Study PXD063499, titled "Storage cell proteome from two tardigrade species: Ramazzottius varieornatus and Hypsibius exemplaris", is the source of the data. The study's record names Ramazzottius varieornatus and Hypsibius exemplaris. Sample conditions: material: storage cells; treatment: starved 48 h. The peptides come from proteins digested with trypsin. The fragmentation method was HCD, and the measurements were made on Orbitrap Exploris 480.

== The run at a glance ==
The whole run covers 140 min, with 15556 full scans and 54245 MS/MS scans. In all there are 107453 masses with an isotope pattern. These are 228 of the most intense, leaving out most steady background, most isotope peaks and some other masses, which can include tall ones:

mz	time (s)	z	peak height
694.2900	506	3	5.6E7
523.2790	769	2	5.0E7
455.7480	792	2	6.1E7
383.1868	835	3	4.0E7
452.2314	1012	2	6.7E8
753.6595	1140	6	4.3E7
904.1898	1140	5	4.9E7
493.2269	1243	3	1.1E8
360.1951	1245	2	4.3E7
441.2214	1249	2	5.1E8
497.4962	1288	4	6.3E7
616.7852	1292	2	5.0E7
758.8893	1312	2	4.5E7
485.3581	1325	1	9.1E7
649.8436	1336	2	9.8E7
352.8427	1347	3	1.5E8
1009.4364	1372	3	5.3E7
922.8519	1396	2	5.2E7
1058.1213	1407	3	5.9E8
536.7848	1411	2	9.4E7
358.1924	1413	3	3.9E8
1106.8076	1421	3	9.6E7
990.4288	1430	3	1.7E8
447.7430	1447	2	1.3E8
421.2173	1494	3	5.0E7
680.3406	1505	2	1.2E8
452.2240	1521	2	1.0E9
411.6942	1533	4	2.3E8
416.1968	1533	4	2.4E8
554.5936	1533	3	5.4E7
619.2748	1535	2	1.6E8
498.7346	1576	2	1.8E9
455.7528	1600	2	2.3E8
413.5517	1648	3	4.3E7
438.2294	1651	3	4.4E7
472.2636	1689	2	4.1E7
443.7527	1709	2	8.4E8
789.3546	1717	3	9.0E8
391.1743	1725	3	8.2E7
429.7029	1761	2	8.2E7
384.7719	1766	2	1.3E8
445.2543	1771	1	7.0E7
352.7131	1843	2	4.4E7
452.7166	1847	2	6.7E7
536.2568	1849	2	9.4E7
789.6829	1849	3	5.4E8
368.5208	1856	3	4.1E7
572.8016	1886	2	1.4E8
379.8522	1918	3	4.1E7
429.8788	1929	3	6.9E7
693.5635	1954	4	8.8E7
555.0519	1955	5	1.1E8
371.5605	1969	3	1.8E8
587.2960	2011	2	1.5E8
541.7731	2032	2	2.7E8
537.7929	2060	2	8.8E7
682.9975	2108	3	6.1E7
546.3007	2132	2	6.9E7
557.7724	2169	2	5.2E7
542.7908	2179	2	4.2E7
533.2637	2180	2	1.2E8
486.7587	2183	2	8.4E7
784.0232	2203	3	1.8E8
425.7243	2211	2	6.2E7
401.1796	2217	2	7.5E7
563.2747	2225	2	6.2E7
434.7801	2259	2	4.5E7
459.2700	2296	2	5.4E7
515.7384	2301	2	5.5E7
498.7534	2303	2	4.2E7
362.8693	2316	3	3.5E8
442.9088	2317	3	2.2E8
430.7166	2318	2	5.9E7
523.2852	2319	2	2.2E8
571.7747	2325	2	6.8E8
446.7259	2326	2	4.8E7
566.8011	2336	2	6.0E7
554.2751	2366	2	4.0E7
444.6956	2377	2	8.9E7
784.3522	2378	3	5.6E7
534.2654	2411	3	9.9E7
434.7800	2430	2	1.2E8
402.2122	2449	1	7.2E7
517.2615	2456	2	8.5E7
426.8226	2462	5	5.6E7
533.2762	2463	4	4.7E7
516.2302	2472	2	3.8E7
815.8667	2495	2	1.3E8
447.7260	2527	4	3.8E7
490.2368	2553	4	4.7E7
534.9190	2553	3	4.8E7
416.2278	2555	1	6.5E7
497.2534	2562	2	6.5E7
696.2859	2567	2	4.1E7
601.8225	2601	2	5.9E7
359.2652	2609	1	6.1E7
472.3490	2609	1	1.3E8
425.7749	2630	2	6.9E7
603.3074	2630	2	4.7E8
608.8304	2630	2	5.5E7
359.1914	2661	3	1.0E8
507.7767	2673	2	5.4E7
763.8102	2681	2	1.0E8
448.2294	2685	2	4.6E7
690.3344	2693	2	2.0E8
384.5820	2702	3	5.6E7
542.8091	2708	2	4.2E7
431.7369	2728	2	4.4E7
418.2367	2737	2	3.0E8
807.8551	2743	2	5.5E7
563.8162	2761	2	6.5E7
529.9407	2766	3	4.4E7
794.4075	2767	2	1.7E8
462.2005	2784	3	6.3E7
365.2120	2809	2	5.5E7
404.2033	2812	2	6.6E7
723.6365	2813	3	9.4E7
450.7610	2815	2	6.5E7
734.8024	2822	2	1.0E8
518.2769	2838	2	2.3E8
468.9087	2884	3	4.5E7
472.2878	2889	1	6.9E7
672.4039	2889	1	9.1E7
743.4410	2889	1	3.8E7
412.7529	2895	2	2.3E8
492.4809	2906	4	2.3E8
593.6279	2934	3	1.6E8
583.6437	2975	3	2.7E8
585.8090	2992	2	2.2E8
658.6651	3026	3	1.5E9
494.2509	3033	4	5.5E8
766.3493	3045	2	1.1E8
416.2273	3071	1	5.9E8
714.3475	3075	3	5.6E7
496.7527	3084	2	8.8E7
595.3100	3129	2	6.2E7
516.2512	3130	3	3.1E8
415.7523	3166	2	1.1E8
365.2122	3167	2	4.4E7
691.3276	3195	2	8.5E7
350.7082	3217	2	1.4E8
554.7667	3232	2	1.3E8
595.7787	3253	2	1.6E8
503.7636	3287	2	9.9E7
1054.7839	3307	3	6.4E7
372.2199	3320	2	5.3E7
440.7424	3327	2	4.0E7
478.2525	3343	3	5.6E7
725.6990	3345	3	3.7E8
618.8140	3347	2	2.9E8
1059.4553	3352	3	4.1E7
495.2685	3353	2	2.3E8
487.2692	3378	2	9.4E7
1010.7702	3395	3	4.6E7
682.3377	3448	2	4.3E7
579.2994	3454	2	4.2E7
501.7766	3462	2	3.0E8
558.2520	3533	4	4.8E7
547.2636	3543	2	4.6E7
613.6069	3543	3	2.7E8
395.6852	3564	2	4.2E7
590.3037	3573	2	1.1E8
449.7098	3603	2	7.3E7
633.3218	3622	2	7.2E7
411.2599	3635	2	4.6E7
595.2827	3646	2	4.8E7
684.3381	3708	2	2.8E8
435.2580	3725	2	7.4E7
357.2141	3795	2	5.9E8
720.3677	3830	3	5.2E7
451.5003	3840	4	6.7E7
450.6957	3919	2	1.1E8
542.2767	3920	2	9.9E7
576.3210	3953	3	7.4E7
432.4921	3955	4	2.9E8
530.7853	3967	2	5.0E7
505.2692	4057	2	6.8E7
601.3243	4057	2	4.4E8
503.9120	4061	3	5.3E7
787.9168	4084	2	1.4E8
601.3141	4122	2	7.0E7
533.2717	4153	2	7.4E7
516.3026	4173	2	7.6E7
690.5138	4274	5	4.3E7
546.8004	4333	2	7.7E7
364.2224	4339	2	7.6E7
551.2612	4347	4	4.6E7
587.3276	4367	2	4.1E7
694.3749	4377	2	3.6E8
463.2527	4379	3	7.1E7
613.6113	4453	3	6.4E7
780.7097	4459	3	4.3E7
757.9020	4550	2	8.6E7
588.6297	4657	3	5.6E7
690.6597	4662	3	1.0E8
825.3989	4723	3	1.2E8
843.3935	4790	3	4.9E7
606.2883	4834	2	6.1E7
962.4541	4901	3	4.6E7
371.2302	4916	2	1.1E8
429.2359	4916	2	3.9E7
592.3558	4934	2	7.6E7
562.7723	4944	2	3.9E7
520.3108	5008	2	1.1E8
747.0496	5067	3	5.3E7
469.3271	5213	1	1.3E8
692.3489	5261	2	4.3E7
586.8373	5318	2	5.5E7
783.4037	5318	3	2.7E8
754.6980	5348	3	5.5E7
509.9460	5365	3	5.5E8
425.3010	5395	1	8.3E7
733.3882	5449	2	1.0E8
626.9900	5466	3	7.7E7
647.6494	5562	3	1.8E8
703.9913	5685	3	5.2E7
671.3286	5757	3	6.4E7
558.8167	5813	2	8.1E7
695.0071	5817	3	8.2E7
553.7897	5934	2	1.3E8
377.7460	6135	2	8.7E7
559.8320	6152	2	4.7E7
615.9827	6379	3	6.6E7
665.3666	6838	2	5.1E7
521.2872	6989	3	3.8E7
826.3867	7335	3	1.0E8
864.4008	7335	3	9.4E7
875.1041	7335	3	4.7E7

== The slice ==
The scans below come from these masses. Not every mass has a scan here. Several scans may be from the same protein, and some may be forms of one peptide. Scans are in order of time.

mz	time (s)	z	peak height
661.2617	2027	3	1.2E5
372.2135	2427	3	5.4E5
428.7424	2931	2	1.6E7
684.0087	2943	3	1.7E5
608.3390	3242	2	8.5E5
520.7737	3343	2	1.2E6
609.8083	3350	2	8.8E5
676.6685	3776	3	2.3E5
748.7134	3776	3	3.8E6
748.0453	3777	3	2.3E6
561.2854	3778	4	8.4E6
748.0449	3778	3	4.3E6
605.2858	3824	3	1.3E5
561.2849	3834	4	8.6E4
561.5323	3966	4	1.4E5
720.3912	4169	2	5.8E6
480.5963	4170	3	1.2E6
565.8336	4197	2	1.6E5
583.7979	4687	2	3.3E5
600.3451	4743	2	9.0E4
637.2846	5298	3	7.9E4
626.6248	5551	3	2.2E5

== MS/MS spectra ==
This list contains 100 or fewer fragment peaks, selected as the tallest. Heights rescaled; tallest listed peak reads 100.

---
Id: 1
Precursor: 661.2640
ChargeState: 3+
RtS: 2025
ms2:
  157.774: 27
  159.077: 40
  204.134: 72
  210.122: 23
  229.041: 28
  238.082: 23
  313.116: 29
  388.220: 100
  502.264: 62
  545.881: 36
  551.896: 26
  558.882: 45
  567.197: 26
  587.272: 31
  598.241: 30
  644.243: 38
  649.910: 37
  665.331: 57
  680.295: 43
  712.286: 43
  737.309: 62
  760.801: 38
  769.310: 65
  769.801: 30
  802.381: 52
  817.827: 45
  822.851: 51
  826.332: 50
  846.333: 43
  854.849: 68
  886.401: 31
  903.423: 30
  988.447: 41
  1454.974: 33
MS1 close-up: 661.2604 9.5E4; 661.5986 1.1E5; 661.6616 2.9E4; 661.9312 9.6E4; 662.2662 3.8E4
Fragment matches: 204.134 [y2] | 388.220 [y4] | 502.264 [y5] | 665.331 [y6] | 802.381 [y7] | 988.447 [y9] | 587.272 [y11^2] | 712.286 [y13^2] | 769.310 [y14^2] | 826.332 [y15^2] | 854.849 [y16^2] | 680.295 [y13-CH4SO^2] | 737.309 [y14-CH4SO^2] | 760.801 [y14-NH3^2] | 817.827 [y15-NH3^2] | 846.333 [y16-NH3^2] | 313.116 [b4-H2O] | 159.077 [int. TG]
Top candidate: GDTGNNCM[+15.9949]NAGEHYNPSGK - 99%
Source protein: Superoxide dismutase [Cu-Zn] (RvY_10893-1, A0A1D1VE88)

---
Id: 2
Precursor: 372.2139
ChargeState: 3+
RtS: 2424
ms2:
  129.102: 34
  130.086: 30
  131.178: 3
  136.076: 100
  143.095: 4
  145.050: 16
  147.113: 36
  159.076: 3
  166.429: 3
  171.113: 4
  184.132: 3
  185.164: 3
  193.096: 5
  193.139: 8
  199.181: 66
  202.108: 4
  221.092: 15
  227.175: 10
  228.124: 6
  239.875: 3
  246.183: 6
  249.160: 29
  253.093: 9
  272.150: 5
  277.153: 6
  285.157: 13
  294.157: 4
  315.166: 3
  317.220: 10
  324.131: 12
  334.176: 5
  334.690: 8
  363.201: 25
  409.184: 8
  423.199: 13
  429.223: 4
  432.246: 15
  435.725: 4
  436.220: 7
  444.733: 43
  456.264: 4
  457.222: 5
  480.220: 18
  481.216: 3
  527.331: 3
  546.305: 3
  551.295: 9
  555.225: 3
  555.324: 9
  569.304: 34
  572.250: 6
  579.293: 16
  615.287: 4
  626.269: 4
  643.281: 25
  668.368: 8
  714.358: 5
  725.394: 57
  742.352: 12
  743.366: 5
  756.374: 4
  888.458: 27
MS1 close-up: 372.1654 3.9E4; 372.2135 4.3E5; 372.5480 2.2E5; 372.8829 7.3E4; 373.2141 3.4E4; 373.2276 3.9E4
Fragment matches: 147.113 [y1] | 246.183 [y2] | 317.220 [y3] | 432.246 [y4] | 569.304 [y5] | 285.157 [y5^2] | 668.368 [y6] | 334.690 [y6^2] | 725.394 [y7] | 363.201 [y7^2] | 888.458 [y8] | 444.733 [y8^2] | 227.175 [b2] | 129.102 [y1-H2O] | 130.086 [y1-NH3] | 551.295 [y5-H2O] | 435.725 [y8-H2O^2] | 436.220 [y8-NH3^2] | 199.181 [a2] | 171.113 [int. AV] | 193.096 [int. YG-CO] | 221.092 [int. YG] | 249.160 [int. IY-CO] | 253.093 [int. HD] | 277.153 [int. IY] | 294.157 [int. GVH] | 324.131 [int. HDA] | 334.176 [int. IYG] | 409.184 [int. GVHD] | 423.199 [int. VHDA] | 457.222 [int. YGVH] | 136.076 [Y immonium]
Top candidate: IIYGVHDAVK - 99%
Source protein: Proteasome subunit alpha type (RvY_15699-1, A0A1D1VVV4)

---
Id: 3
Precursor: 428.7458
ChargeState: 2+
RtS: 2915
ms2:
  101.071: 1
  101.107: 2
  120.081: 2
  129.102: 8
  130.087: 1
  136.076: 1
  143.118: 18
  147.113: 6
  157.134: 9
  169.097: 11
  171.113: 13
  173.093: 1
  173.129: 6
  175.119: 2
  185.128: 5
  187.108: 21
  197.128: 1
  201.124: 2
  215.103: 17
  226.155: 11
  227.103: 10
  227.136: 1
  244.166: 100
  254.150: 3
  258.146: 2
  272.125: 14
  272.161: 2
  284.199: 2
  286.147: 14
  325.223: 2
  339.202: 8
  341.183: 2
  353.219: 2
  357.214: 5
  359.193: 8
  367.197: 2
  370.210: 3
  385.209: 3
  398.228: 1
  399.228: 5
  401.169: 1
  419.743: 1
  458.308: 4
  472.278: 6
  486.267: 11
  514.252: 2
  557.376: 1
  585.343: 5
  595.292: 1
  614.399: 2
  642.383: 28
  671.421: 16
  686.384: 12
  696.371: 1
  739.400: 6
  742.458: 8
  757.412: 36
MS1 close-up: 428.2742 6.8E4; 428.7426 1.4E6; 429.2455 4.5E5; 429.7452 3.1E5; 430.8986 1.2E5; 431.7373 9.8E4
Fragment matches: 147.113 [y1] | 244.166 [y2] | 359.193 [y3] | 472.278 [y4] | 642.383 [y6] | 757.412 [y7] | 215.103 [b2] | 272.125 [b3] | 385.209 [b4] | 129.102 [y1-H2O] | 130.087 [y1-NH3] | 226.155 [y2-H2O] | 227.136 [y2-NH3] | 341.183 [y3-H2O] | 739.400 [y7-H2O] | 367.197 [b4-H2O] | 187.108 [a2] | 357.214 [a4] | 143.118 [int. GL-CO] | 171.113 [int. GL] | 284.199 [int. GLI] | 101.107 [K immonium]
Top candidate: VDGLIDPK - 90%
Source protein: Superoxide dismutase [Cu-Zn] (RvY_10893-1, A0A1D1VE88)

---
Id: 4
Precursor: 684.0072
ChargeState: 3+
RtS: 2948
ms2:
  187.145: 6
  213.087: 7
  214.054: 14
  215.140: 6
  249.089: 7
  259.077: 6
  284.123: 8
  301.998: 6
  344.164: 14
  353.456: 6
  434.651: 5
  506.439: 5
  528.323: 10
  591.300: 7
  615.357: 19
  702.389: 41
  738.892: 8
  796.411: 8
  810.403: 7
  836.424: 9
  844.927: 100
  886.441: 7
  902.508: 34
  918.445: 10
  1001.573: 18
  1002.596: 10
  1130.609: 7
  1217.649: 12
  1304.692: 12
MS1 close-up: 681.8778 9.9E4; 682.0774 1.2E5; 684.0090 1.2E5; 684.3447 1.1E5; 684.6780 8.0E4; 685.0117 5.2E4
Fragment matches: 528.323 [y5] | 615.357 [y6] | 702.389 [y7] | 902.508 [y9] | 1001.573 [y10] | 1130.609 [y11] | 1217.649 [y12] | 1304.692 [y13] | 738.892 [y15^2] | 844.927 [y17^2] | 918.445 [y18^2] | 215.140 [b2] | 836.424 [y17-NH3^2] | 886.441 [y18-CH4SO^2] | 344.164 [b3-H2O] | 187.145 [a2] | 213.087 [int. PD] | 249.089 [int. TM[+15.9949]] | 284.123 [int. PDA]
Top candidate: ITM[+15.9949]PDATSSEVSLSSGARPK - 99%
Source protein: Uncharacterized protein (RvY_01759-1, A0A1D1UKW1)

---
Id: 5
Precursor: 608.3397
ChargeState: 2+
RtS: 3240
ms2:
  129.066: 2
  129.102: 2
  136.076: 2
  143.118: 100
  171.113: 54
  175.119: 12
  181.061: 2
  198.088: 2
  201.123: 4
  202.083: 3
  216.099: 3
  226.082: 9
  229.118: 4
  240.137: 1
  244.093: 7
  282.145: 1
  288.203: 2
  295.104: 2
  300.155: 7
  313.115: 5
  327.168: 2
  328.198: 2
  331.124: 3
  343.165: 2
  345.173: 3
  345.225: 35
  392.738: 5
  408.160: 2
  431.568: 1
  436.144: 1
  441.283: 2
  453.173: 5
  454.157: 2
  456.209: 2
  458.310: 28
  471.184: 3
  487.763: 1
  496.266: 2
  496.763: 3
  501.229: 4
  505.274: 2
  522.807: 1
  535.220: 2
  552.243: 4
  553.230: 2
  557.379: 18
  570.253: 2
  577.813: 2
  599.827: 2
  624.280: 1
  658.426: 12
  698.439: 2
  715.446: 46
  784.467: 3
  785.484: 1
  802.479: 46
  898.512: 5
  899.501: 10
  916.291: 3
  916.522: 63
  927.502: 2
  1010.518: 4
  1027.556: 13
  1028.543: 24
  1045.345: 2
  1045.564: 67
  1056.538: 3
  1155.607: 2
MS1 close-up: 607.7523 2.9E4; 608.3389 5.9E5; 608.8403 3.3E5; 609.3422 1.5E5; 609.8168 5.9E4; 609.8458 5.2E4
Fragment matches: 175.119 [y1] | 288.203 [y2] | 345.225 [y3] | 458.310 [y4] | 557.379 [y5] | 658.426 [y6] | 715.446 [y7] | 802.479 [y8] | 916.522 [y9] | 1045.564 [y10] | 171.113 [b2] | 300.155 [b3] | 501.229 [b5] | 328.198 [y3-NH3] | 441.283 [y4-NH3] | 784.467 [y8-H2O] | 392.738 [y8-H2O^2] | 898.512 [y9-H2O] | 899.501 [y9-NH3] | 1027.556 [y10-H2O] | 1028.543 [y10-NH3] | 282.145 [b3-H2O] | 143.118 [a2] | 599.827 [precursor-NH3^2] | 201.123 [int. TV] | 202.083 [int. NS] | 216.099 [int. EN-CO] | 226.082 [int. EN-H2O] | 229.118 [int. VE] | 244.093 [int. EN] | 313.115 [int. ENS-H2O] | 331.124 [int. ENS] | 343.165 [int. VEN]
Top candidate: AVENSGTVIGIR - 99%
Source protein: Proteasome subunit alpha type (RvY_15699-1, A0A1D1VVV4)

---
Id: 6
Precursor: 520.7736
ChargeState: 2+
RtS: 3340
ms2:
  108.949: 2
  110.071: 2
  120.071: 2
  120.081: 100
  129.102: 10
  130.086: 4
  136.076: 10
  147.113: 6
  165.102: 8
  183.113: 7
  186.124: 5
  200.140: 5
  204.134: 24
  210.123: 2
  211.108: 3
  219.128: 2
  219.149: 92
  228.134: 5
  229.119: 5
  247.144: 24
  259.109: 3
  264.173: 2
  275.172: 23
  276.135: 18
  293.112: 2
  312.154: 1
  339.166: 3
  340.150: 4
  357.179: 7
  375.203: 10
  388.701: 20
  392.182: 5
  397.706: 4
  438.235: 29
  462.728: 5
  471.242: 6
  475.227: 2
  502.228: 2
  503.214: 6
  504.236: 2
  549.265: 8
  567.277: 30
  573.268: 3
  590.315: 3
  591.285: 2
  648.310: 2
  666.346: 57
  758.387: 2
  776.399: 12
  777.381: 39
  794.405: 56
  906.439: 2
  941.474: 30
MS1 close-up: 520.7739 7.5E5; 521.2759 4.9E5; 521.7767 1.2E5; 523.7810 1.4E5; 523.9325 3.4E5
Fragment matches: 147.113 [y1] | 204.134 [y2] | 275.172 [y3] | 438.235 [y4] | 567.277 [y5] | 666.346 [y6] | 794.405 [y7] | 397.706 [y7^2] | 941.474 [y8] | 471.242 [y8^2] | 247.144 [b2] | 375.203 [b3] | 129.102 [y1-H2O] | 130.086 [y1-NH3] | 186.124 [y2-H2O] | 211.108 [y4-NH3^2] | 549.265 [y5-H2O] | 776.399 [y7-H2O] | 777.381 [y7-NH3] | 388.701 [y7-H2O^2] | 462.728 [y8-NH3^2] | 219.149 [a2] | 200.140 [int. QV-CO] | 228.134 [int. QV] | 229.119 [int. VE] | 276.135 [int. FQ] | 293.112 [int. EY] | 339.166 [int. QVE-H2O] | 357.179 [int. QVE] | 392.182 [int. VEY] | 120.081 [F immonium] | 136.076 [Y immonium]
Top candidate: VFQVEYAGK - 99%
Source protein: Proteasome subunit alpha type (RvY_15699-1, A0A1D1VVV4)

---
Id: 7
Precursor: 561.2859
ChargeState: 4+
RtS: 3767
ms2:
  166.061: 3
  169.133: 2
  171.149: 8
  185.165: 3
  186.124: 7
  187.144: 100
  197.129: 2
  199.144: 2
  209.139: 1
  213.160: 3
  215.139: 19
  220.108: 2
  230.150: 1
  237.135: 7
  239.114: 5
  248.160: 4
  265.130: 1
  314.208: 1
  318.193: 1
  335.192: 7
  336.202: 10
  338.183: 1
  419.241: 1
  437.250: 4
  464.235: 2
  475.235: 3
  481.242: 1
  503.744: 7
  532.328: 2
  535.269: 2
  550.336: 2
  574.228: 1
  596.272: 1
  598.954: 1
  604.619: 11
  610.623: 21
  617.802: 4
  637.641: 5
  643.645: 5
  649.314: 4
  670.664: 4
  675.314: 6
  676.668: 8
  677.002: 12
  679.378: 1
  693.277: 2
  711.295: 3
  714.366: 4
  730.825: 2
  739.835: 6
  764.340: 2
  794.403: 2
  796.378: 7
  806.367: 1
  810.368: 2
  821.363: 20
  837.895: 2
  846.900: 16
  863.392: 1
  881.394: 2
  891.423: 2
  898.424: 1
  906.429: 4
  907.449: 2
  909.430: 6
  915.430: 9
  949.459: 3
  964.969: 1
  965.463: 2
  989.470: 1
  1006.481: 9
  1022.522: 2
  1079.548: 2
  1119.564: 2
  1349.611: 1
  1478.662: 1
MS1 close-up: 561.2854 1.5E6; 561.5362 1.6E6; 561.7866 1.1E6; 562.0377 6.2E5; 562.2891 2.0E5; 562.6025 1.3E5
Fragment matches: 248.160 [y2] | 335.192 [y3] | 464.235 [y4] | 535.269 [y5] | 649.314 [y6] | 764.340 [y7] | 821.363 [y8] | 949.459 [y9] | 475.235 [y9^2] | 1006.481 [y10] | 503.744 [y10^2] | 1119.564 [y11] | 617.802 [y12^2] | 1349.611 [y13] | 675.314 [y13^2] | 1478.662 [y14] | 739.835 [y14^2] | 796.378 [y15^2] | 846.900 [y16^2] | 915.430 [y17^2] | 610.623 [y17^3] | 964.969 [y18^2] | 643.645 [y18^3] | 676.668 [y19^3] | 714.366 [y20^3] | 215.139 [b2] | 314.208 [b3] | 550.336 [b5] | 230.150 [y2-H2O] | 730.825 [y14-H2O^2] | 837.895 [y16-H2O^2] | 906.429 [y17-H2O^2] | 197.129 [b2-H2O] | 532.328 [b5-H2O] | 187.144 [a2] | 171.149 [int. VV-CO] | 185.165 [int. LV-CO] | 186.124 [int. GK] | 199.144 [int. VV] | 209.139 [int. VH-CO] | 213.160 [int. LV] | 237.135 [int. VH] | 239.114 [int. HT] | 336.202 [int. VVH] | 338.183 [int. VHT] | 437.250 [int. VVHT] | 481.242 [int. HTLE] | 677.002 [y19^3 isotope] | 965.463 [y18^2 isotope]
Top candidate: TLVVHTLEDDLGKGDNAESTK - 99%
Source protein: Superoxide dismutase [Cu-Zn] (RvY_10893-1, A0A1D1VE88)

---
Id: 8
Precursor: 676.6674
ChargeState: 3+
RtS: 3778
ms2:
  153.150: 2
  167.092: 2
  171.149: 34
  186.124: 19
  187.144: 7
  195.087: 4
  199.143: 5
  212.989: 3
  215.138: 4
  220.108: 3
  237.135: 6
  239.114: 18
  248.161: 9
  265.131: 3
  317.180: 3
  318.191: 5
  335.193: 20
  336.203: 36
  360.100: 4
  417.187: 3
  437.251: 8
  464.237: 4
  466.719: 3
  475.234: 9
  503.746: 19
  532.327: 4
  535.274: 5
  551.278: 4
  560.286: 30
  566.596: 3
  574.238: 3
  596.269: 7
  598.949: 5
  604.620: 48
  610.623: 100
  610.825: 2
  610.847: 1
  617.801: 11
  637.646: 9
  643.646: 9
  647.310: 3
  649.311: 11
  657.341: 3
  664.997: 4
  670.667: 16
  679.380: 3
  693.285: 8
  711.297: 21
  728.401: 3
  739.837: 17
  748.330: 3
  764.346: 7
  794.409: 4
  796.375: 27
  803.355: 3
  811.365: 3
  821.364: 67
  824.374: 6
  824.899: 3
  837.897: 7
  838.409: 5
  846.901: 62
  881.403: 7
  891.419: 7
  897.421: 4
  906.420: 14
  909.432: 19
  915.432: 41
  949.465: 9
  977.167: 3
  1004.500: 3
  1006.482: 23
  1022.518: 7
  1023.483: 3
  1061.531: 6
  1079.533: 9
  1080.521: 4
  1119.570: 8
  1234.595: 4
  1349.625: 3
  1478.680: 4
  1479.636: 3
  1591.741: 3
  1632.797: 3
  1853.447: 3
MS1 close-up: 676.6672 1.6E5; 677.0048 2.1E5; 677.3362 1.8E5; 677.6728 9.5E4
Relative to scan 7, this peptide measures about 214.13 Da lighter. Shared peaks include scan 7's y13, y14, y14^2, y15^2, y16^2, y17^2, y17^3 and y18^3. Moved by the same mass: scan 7's b5 to 336.203 (b3 here).
Fragment matches: 248.161 [y2] | 335.193 [y3] | 464.237 [y4] | 535.274 [y5] | 649.311 [y6] | 764.346 [y7] | 821.364 [y8] | 949.465 [y9] | 475.234 [y9^2] | 1006.482 [y10] | 503.746 [y10^2] | 1119.570 [y11] | 560.286 [y11^2] | 1234.595 [y12] | 617.801 [y12^2] | 1349.625 [y13] | 1478.680 [y14] | 739.837 [y14^2] | 1591.741 [y15] | 796.375 [y15^2] | 846.901 [y16^2] | 915.432 [y17^2] | 610.623 [y17^3] | 643.646 [y18^3] | 199.143 [b2] | 336.203 [b3] | 437.251 [b4] | 679.380 [b6] | 794.409 [b7] | 909.432 [b8] | 1022.518 [b9] | 1079.533 [b10] | 317.180 [y3-H2O] | 803.355 [y8-H2O] | 466.719 [y9-NH3^2] | 551.278 [y11-H2O^2] | 837.897 [y16-H2O^2] | 906.420 [y17-H2O^2] | 318.191 [b3-H2O] | 532.327 [b5-H2O] | 891.419 [b8-H2O] | 1004.500 [b9-H2O] | 1061.531 [b10-H2O] | 838.409 [b16-H2O^2] | 171.149 [a2] | 670.667 [precursor-H2O^3] | 186.124 [int. GK] | 187.144 [int. TL-CO] | 215.138 [int. TL] | 237.135 [int. VH] | 239.114 [int. HT]
Top candidate: VVHTLEDDLGKGDNAESTK - 99%
Source protein: Superoxide dismutase [Cu-Zn] (RvY_10893-1, A0A1D1VE88)

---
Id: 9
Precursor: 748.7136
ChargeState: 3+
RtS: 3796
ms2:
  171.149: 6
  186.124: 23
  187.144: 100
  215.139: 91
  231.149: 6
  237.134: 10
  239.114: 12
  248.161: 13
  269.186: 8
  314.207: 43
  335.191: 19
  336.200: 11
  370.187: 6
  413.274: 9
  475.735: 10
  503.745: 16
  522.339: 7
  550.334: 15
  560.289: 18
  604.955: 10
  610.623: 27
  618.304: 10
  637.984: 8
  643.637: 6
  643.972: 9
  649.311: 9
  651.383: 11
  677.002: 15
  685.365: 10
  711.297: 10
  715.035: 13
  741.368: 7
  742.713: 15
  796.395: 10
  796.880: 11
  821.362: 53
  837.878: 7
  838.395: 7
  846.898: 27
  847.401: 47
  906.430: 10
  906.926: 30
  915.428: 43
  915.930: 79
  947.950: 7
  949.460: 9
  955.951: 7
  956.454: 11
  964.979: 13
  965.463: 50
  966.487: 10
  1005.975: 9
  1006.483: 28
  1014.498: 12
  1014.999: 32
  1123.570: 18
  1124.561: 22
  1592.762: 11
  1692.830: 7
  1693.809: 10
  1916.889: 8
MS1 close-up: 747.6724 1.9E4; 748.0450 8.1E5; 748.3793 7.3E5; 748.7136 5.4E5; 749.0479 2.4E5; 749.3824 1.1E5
Fragment matches: 248.161 [y2] | 335.191 [y3] | 649.311 [y6] | 821.362 [y8] | 949.460 [y9] | 1006.483 [y10] | 503.745 [y10^2] | 560.289 [y11^2] | 846.898 [y16^2] | 915.428 [y17^2] | 1014.498 [y19^2] | 215.139 [b2] | 314.207 [b3] | 413.274 [b4] | 550.334 [b5] | 651.383 [b6] | 1123.570 [b10] | 838.395 [y16-NH3^2] | 906.430 [y17-H2O^2] | 906.926 [y17-NH3^2] | 955.951 [y18-H2O^2] | 956.454 [y18-NH3^2] | 1005.975 [y19-NH3^2] | 187.144 [a2] | 522.339 [a5] | 186.124 [int. GK] | 237.134 [int. VH] | 239.114 [int. HT] | 847.401 [y16^2 isotope] | 915.930 [y17^2 isotope] | 1014.999 [y19^2 isotope]
Top candidate: TLVVHTLEDDLGKGDNAESTK selected as M+2 - 99%
Source protein: Superoxide dismutase [Cu-Zn] (RvY_10893-1, A0A1D1VE88)

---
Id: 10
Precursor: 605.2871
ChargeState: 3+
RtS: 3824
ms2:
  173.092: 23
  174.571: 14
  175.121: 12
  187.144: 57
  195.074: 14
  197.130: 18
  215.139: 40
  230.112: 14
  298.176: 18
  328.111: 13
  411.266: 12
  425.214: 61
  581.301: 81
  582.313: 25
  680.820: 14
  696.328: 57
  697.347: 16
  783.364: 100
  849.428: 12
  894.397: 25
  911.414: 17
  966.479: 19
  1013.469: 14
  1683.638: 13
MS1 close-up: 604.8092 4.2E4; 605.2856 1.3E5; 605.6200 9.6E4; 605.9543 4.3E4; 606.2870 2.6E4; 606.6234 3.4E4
Fragment matches: 175.121 [y1] | 425.214 [y3] | 581.301 [y5] | 696.328 [y6] | 783.364 [y7] | 911.414 [y8] | 215.139 [b2] | 894.397 [y8-NH3] | 197.130 [b2-H2O] | 298.176 [b3-H2O] | 411.266 [b4-H2O] | 1013.469 [b9-H2O] | 187.144 [a2] | 230.112 [int. TQ]
Top candidate: LTTIEDETQSDGVSYR - 90%
Source protein: Cyclase (RvY_15496-1, A0A1D1VZS6)

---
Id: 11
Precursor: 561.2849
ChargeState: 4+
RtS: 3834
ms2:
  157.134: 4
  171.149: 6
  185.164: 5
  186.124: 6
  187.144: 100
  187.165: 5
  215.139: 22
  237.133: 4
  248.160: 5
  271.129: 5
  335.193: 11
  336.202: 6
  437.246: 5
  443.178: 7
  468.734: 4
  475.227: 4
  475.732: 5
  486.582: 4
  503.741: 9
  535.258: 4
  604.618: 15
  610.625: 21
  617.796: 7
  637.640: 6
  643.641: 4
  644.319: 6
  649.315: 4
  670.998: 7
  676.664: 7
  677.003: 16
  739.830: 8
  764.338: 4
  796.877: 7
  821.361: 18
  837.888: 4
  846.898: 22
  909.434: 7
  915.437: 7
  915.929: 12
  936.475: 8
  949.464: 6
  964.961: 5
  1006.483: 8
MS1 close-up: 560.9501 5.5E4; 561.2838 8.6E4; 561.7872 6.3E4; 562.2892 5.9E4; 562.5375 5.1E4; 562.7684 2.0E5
Same precursor as scan 7. Recurring here: that scan's y12^2, y14^2, y16^2, y17^2, y17^3, y18^2, y18^3 and y19^3.
Fragment matches: 248.160 [y2] | 335.193 [y3] | 649.315 [y6] | 764.338 [y7] | 821.361 [y8] | 949.464 [y9] | 475.227 [y9^2] | 1006.483 [y10] | 503.741 [y10^2] | 617.796 [y12^2] | 739.830 [y14^2] | 846.898 [y16^2] | 915.437 [y17^2] | 610.625 [y17^3] | 964.961 [y18^2] | 643.641 [y18^3] | 676.664 [y19^3] | 215.139 [b2] | 837.888 [y16-H2O^2] | 187.144 [a2] | 186.124 [int. GK] | 237.133 [int. VH] | 336.202 [int. VVH] | 475.732 [y9^2 isotope] | 677.003 [y19^3 isotope]
Top candidate: TLVVHTLEDDLGKGDNAESTK - 99%
Source protein: Superoxide dismutase [Cu-Zn] (RvY_10893-1, A0A1D1VE88)

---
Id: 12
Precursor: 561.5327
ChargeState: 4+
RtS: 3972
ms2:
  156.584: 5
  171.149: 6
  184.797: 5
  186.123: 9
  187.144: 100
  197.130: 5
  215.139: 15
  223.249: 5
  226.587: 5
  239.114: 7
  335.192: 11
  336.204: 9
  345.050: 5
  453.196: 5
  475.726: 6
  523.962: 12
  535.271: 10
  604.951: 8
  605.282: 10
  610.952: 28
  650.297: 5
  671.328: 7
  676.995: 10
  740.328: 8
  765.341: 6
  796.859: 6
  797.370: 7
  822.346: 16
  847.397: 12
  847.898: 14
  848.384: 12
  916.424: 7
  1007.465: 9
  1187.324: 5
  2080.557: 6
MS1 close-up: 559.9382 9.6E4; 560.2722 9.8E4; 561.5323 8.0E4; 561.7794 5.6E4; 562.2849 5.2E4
Compared with scan 7, this peptide measures about 0.99 Da heavier. The peaks in common include scan 7's b2, y3 and y5. Moved by the same mass, divided by the ion's charge: that scan's y6 to 650.297, y7 to 765.341, y8 to 822.346, y9^2 to 475.726, y10 to 1007.465.
Fragment matches: 335.192 [y3] | 535.271 [y5] | 650.297 [y6] | 765.341 [y7] | 822.346 [y8] | 475.726 [y9^2] | 1007.465 [y10] | 740.328 [y14^2] | 796.859 [y15^2] | 847.397 [y16^2] | 610.952 [y17^3] | 676.995 [y19^3] | 215.139 [b2] | 197.130 [b2-H2O] | 187.144 [a2] | 186.123 [int. GK] | 239.114 [int. HT] | 336.204 [int. VVH] | 847.898 [y16^2 isotope]
Top candidate: TLVVHTLEDDLGKGDN[+0.9840]AESTK - 98%
Source protein: Superoxide dismutase [Cu-Zn] (RvY_10893-1, A0A1D1VE88)

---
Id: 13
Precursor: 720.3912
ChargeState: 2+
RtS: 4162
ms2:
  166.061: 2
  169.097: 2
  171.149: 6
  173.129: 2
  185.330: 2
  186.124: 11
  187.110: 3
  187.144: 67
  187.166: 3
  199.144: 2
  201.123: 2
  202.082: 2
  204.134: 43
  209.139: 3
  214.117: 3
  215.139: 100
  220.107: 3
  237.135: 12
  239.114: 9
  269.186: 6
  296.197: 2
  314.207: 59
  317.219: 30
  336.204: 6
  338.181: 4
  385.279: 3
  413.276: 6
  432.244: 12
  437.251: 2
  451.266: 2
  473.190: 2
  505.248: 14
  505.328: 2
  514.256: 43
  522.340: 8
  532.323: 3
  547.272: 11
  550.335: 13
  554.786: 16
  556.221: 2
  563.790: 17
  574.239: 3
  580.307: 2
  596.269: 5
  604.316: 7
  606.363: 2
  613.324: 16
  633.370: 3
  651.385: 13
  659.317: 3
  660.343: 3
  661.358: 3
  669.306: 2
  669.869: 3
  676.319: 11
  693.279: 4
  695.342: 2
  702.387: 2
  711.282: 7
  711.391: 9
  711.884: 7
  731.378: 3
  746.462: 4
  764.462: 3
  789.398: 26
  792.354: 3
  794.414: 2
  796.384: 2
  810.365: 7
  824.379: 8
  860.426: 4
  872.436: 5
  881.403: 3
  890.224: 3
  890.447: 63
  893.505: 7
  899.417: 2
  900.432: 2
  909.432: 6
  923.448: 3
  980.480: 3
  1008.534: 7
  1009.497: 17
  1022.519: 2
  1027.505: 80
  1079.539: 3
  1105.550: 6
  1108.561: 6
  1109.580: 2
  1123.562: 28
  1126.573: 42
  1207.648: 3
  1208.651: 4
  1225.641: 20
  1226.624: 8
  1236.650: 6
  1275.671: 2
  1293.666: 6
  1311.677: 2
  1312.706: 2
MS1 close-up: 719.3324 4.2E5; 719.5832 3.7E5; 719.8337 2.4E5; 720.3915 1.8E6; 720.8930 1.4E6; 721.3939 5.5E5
Compared with scan 11, the neutral mass is about 802.34 Da lighter. The peaks in common include scan 11's b2. Shifted by that mass, divided by the ion's charge: that scan's y10 to 204.134 (y2 here), y17^2 to 514.256 (y9^2 here), y18^2 to 563.790 (y10^2 here).
Fragment matches: 204.134 [y2] | 317.219 [y3] | 432.244 [y4] | 547.272 [y5] | 676.319 [y6] | 789.398 [y7] | 890.447 [y8] | 1027.505 [y9] | 514.256 [y9^2] | 1126.573 [y10] | 563.790 [y10^2] | 1225.641 [y11] | 613.324 [y11^2] | 669.869 [y12^2] | 215.139 [b2] | 314.207 [b3] | 413.276 [b4] | 550.335 [b5] | 651.385 [b6] | 764.462 [b7] | 893.505 [b8] | 1008.534 [b9] | 1123.562 [b10] | 1236.650 [b11] | 1293.666 [b12] | 186.124 [y2-H2O] | 187.110 [y2-NH3] | 872.436 [y8-H2O] | 1009.497 [y9-H2O] | 505.248 [y9-H2O^2] | 1108.561 [y10-H2O] | 554.786 [y10-H2O^2] | 604.316 [y11-H2O^2] | 661.358 [y12-NH3^2] | 296.197 [b3-H2O] | 532.323 [b5-H2O] | 633.370 [b6-H2O] | 746.462 [b7-H2O] | 1105.550 [b10-H2O] | 187.144 [a2] | 385.279 [a4] | 522.340 [a5] | 1208.651 [a11] | 711.391 [precursor-H2O^2] | 711.884 [precursor-NH3^2] | 171.149 [int. VV-CO] | 199.144 [int. VV] | 209.139 [int. VH-CO] | 237.135 [int. VH] | 239.114 [int. HT] | 336.204 [int. VVH] | 338.181 [int. VHT] | 437.251 [int. VVHT] | 451.266 [int. VHTL] | 473.190 [int. LEDD]
Top candidate: TLVVHTLEDDLGK - 99%
Source protein: Superoxide dismutase [Cu-Zn] (RvY_10893-1, A0A1D1VE88)

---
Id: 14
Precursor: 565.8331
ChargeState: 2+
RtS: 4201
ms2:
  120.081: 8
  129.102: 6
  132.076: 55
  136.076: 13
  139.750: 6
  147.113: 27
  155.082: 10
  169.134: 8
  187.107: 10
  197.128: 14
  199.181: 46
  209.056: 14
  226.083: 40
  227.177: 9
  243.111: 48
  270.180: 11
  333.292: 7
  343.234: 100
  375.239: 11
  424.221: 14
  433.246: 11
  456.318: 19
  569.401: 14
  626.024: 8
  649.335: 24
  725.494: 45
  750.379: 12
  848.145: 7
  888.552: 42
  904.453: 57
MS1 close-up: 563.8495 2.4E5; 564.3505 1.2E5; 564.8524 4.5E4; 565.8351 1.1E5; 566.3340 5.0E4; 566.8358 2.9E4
Fragment matches: 147.113 [y1] | 343.234 [y3] | 456.318 [y4] | 569.401 [y5] | 725.494 [y7] | 888.552 [y8] | 243.111 [b2] | 129.102 [y1-H2O] | 226.083 [b2-NH3] | 169.134 [int. PV-CO] | 197.128 [int. PV] | 199.181 [int. II-CO] | 227.177 [int. II] | 270.180 [int. GVI] | 433.246 [int. YGVI] | 136.076 [Y immonium]
Top candidate: NQYGVIIPVK - 98%
Source protein: Proteasome subunit alpha type (RvY_15699-1, A0A1D1VVV4)

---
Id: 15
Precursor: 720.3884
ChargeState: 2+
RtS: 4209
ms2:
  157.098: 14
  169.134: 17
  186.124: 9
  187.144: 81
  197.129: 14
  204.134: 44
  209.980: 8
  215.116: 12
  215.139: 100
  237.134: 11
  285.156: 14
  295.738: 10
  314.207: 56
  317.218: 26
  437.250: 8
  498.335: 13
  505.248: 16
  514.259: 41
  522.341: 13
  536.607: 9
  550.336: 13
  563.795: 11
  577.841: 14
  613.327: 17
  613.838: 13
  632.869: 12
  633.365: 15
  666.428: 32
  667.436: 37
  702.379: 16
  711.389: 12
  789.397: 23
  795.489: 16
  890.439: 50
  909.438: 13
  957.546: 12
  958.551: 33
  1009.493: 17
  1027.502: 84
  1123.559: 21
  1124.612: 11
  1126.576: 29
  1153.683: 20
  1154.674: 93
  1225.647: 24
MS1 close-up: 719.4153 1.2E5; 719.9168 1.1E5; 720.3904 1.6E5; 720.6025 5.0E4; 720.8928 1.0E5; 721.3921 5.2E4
The same precursor as scan 13. Recurring here: scan 13's y7, y8, y9, y9^2, y10, y10^2, y11 and y11^2.
Fragment matches: 204.134 [y2] | 317.218 [y3] | 789.397 [y7] | 890.439 [y8] | 1027.502 [y9] | 514.259 [y9^2] | 1126.576 [y10] | 563.795 [y10^2] | 1225.647 [y11] | 613.327 [y11^2] | 215.139 [b2] | 314.207 [b3] | 550.336 [b5] | 1123.559 [b10] | 186.124 [y2-H2O] | 1009.493 [y9-H2O] | 505.248 [y9-H2O^2] | 197.129 [b2-H2O] | 633.365 [b6-H2O] | 187.144 [a2] | 522.341 [a5] | 711.389 [precursor-H2O^2] | 237.134 [int. VH] | 437.250 [int. VVHT]
Top candidate: TLVVHTLEDDLGK - 99%
Source protein: Superoxide dismutase [Cu-Zn] (RvY_10893-1, A0A1D1VE88)

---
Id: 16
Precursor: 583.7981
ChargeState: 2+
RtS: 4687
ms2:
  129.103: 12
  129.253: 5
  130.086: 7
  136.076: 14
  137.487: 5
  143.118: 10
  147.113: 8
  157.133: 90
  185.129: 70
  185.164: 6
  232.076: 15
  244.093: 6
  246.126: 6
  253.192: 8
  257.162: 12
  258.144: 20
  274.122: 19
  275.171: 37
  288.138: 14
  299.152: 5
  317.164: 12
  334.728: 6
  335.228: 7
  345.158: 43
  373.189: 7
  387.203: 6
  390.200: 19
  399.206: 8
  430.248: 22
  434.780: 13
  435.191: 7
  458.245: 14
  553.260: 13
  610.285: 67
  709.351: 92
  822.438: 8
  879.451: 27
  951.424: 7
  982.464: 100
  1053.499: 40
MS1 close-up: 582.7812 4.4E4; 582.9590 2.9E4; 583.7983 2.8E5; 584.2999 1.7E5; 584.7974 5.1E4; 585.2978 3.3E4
Fragment matches: 147.113 [y1] | 275.171 [y2] | 390.200 [y3] | 553.260 [y4] | 610.285 [y5] | 709.351 [y6] | 822.438 [y7] | 879.451 [y8] | 982.464 [y9] | 1053.499 [y10] | 185.129 [b2] | 288.138 [b3] | 345.158 [b4] | 458.245 [b5] | 129.103 [y1-H2O] | 130.086 [y1-NH3] | 257.162 [y2-H2O] | 258.144 [y2-NH3] | 157.133 [a2] | 317.164 [a4] | 430.248 [a5] | 232.076 [int. ACG] | 244.093 [int. DQ] | 274.122 [int. CGI] | 373.189 [int. CGIV] | 136.076 [Y immonium]
Top candidate: LACGIVGYDQK - 99%
Source protein: Superoxide dismutase [Cu-Zn] (RvY_10893-1, A0A1D1VE88)

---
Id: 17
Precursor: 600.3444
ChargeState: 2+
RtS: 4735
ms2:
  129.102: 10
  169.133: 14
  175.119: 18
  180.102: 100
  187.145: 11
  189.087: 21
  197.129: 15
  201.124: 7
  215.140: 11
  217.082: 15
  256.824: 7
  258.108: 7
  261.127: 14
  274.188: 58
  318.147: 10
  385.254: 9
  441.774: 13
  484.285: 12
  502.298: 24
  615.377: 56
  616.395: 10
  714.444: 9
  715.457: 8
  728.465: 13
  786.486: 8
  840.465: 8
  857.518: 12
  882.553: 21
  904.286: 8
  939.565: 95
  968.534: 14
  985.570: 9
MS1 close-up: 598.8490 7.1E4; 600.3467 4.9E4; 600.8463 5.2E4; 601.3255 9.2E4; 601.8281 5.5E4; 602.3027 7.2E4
Fragment matches: 175.119 [y1] | 274.188 [y2] | 502.298 [y4] | 615.377 [y5] | 714.444 [y6] | 882.553 [y8] | 441.774 [y8^2] | 939.565 [y9] | 261.127 [b2] | 318.147 [b3] | 484.285 [y4-H2O] | 197.129 [b2-CH4SO]
Top candidate: LM[+15.9949]GPAVIIDVR - 99%
Source protein: Cyclase (RvY_15496-1, A0A1D1VZS6)

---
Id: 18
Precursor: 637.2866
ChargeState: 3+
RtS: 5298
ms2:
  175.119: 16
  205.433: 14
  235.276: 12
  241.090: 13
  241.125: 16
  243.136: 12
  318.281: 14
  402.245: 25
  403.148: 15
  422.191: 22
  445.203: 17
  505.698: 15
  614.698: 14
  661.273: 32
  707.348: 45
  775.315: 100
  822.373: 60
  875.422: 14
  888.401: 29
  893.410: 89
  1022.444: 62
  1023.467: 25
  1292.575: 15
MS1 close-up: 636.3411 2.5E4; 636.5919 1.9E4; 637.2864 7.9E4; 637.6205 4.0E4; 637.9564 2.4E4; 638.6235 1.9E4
Fragment matches: 175.119 [y1] | 402.245 [y4] | 707.348 [y6] | 822.373 [y7] | 893.410 [y8] | 1022.444 [y9] | 661.273 [b6] | 775.315 [b7] | 888.401 [b8] | 243.136 [int. IE] | 403.148 [int. EADS]
Top candidate: HFGDFGNIEADSW[+31.9898]GVAR - 85%; none of these - 15%
Source protein: Superoxide dismutase [Cu-Zn] (RvY_10893-1, A0A1D1VE88)

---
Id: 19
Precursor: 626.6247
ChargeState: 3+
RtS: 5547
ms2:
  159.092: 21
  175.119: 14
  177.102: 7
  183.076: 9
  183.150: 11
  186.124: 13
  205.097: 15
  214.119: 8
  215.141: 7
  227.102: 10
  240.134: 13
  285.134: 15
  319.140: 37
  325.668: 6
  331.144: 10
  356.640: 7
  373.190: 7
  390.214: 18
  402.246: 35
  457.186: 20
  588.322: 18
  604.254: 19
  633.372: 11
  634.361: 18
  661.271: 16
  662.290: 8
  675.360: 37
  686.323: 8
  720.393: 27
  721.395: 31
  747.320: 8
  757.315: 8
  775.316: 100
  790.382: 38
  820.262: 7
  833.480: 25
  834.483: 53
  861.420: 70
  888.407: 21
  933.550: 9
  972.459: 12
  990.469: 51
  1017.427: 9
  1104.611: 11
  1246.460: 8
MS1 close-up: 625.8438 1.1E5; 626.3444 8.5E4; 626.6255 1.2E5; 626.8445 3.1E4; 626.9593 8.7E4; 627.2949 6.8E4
Relative to scan 18, the neutral mass is about 31.99 Da lighter. Shared peaks include that scan's b6, b7, b8, y1 and y4. Moved by the same mass: that scan's y6 to 675.360, y7 to 790.382, y8 to 861.420, y9 to 990.469.
Fragment matches: 175.119 [y1] | 402.246 [y4] | 588.322 [y5] | 675.360 [y6] | 790.382 [y7] | 861.420 [y8] | 990.469 [y9] | 285.134 [b2] | 457.186 [b4] | 604.254 [b5] | 661.271 [b6] | 331.144 [b6^2] | 775.316 [b7] | 888.407 [b8] | 1017.427 [b9] | 972.459 [y9-H2O] | 757.315 [b7-H2O] | 747.320 [a7] | 177.102 [int. FG-CO] | 205.097 [int. FG] | 319.140 [int. FGN] | 159.092 [W immonium]
Top candidate: HFGDFGNIEADSWGVAR - 99%
Source protein: Superoxide dismutase [Cu-Zn] (RvY_10893-1, A0A1D1VE88)

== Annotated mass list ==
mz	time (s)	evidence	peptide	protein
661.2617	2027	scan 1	GDTGNNCM[+15.9949]NAGEHYNPSGK	Superoxide dismutase [Cu-Zn] (A0A1D1VE88)
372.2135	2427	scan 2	IIYGVHDAVK	Proteasome subunit alpha type (A0A1D1VVV4)
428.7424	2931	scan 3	VDGLIDPK	Superoxide dismutase [Cu-Zn] (A0A1D1VE88)
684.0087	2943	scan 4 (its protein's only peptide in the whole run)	ITM[+15.9949]PDATSSEVSLSSGARPK	Uncharacterized protein (A0A1D1UKW1) (rests on one peptide)
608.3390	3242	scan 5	AVENSGTVIGIR	Proteasome subunit alpha type (A0A1D1VVV4)
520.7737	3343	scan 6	VFQVEYAGK	Proteasome subunit alpha type (A0A1D1VVV4)
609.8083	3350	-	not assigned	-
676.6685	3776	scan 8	VVHTLEDDLGKGDNAESTK	Superoxide dismutase [Cu-Zn] (A0A1D1VE88)
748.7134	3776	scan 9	TLVVHTLEDDLGKGDNAESTK selected as M+2	Superoxide dismutase [Cu-Zn] (A0A1D1VE88)
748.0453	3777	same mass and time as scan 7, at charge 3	TLVVHTLEDDLGKGDNAESTK	Superoxide dismutase [Cu-Zn] (A0A1D1VE88)
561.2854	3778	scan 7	TLVVHTLEDDLGKGDNAESTK	Superoxide dismutase [Cu-Zn] (A0A1D1VE88)
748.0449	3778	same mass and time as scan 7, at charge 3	TLVVHTLEDDLGKGDNAESTK	Superoxide dismutase [Cu-Zn] (A0A1D1VE88)
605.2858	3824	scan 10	LTTIEDETQSDGVSYR	Cyclase (A0A1D1VZS6)
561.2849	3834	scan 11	TLVVHTLEDDLGKGDNAESTK	Superoxide dismutase [Cu-Zn] (A0A1D1VE88)
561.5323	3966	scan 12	TLVVHTLEDDLGKGDN[+0.9840]AESTK	Superoxide dismutase [Cu-Zn] (A0A1D1VE88)
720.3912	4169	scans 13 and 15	TLVVHTLEDDLGK	Superoxide dismutase [Cu-Zn] (A0A1D1VE88)
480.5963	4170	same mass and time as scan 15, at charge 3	TLVVHTLEDDLGK	Superoxide dismutase [Cu-Zn] (A0A1D1VE88)
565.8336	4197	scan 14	NQYGVIIPVK	Proteasome subunit alpha type (A0A1D1VVV4)
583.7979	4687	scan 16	LACGIVGYDQK	Superoxide dismutase [Cu-Zn] (A0A1D1VE88)
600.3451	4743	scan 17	LM[+15.9949]GPAVIIDVR	Cyclase (A0A1D1VZS6)
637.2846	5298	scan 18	HFGDFGNIEADSW[+31.9898]GVAR	Superoxide dismutase [Cu-Zn] (A0A1D1VE88)
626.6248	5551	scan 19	HFGDFGNIEADSWGVAR	Superoxide dismutase [Cu-Zn] (A0A1D1VE88)

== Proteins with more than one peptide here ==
- Scans 1, 3, 7, 8, 9, 11, 12, 13, 15, 16, 18 and 19: 7 peptides of Superoxide dismutase [Cu-Zn] (RvY_10893-1, A0A1D1VE88). These scans cover residues 78-96, 107-131, 147-167 and 175-185 of its 185 residues.
- Scans 2, 5, 6 and 14: 4 peptides of Proteasome subunit alpha type (RvY_15699-1, A0A1D1VVV4). These scans cover residues 21-41, 101-110 and 197-206 of its 253 residues.
- Scans 10 and 17: 2 peptides of Cyclase (RvY_15496-1, A0A1D1VZS6). These scans cover residues 61-76 and 111-121 of its 270 residues.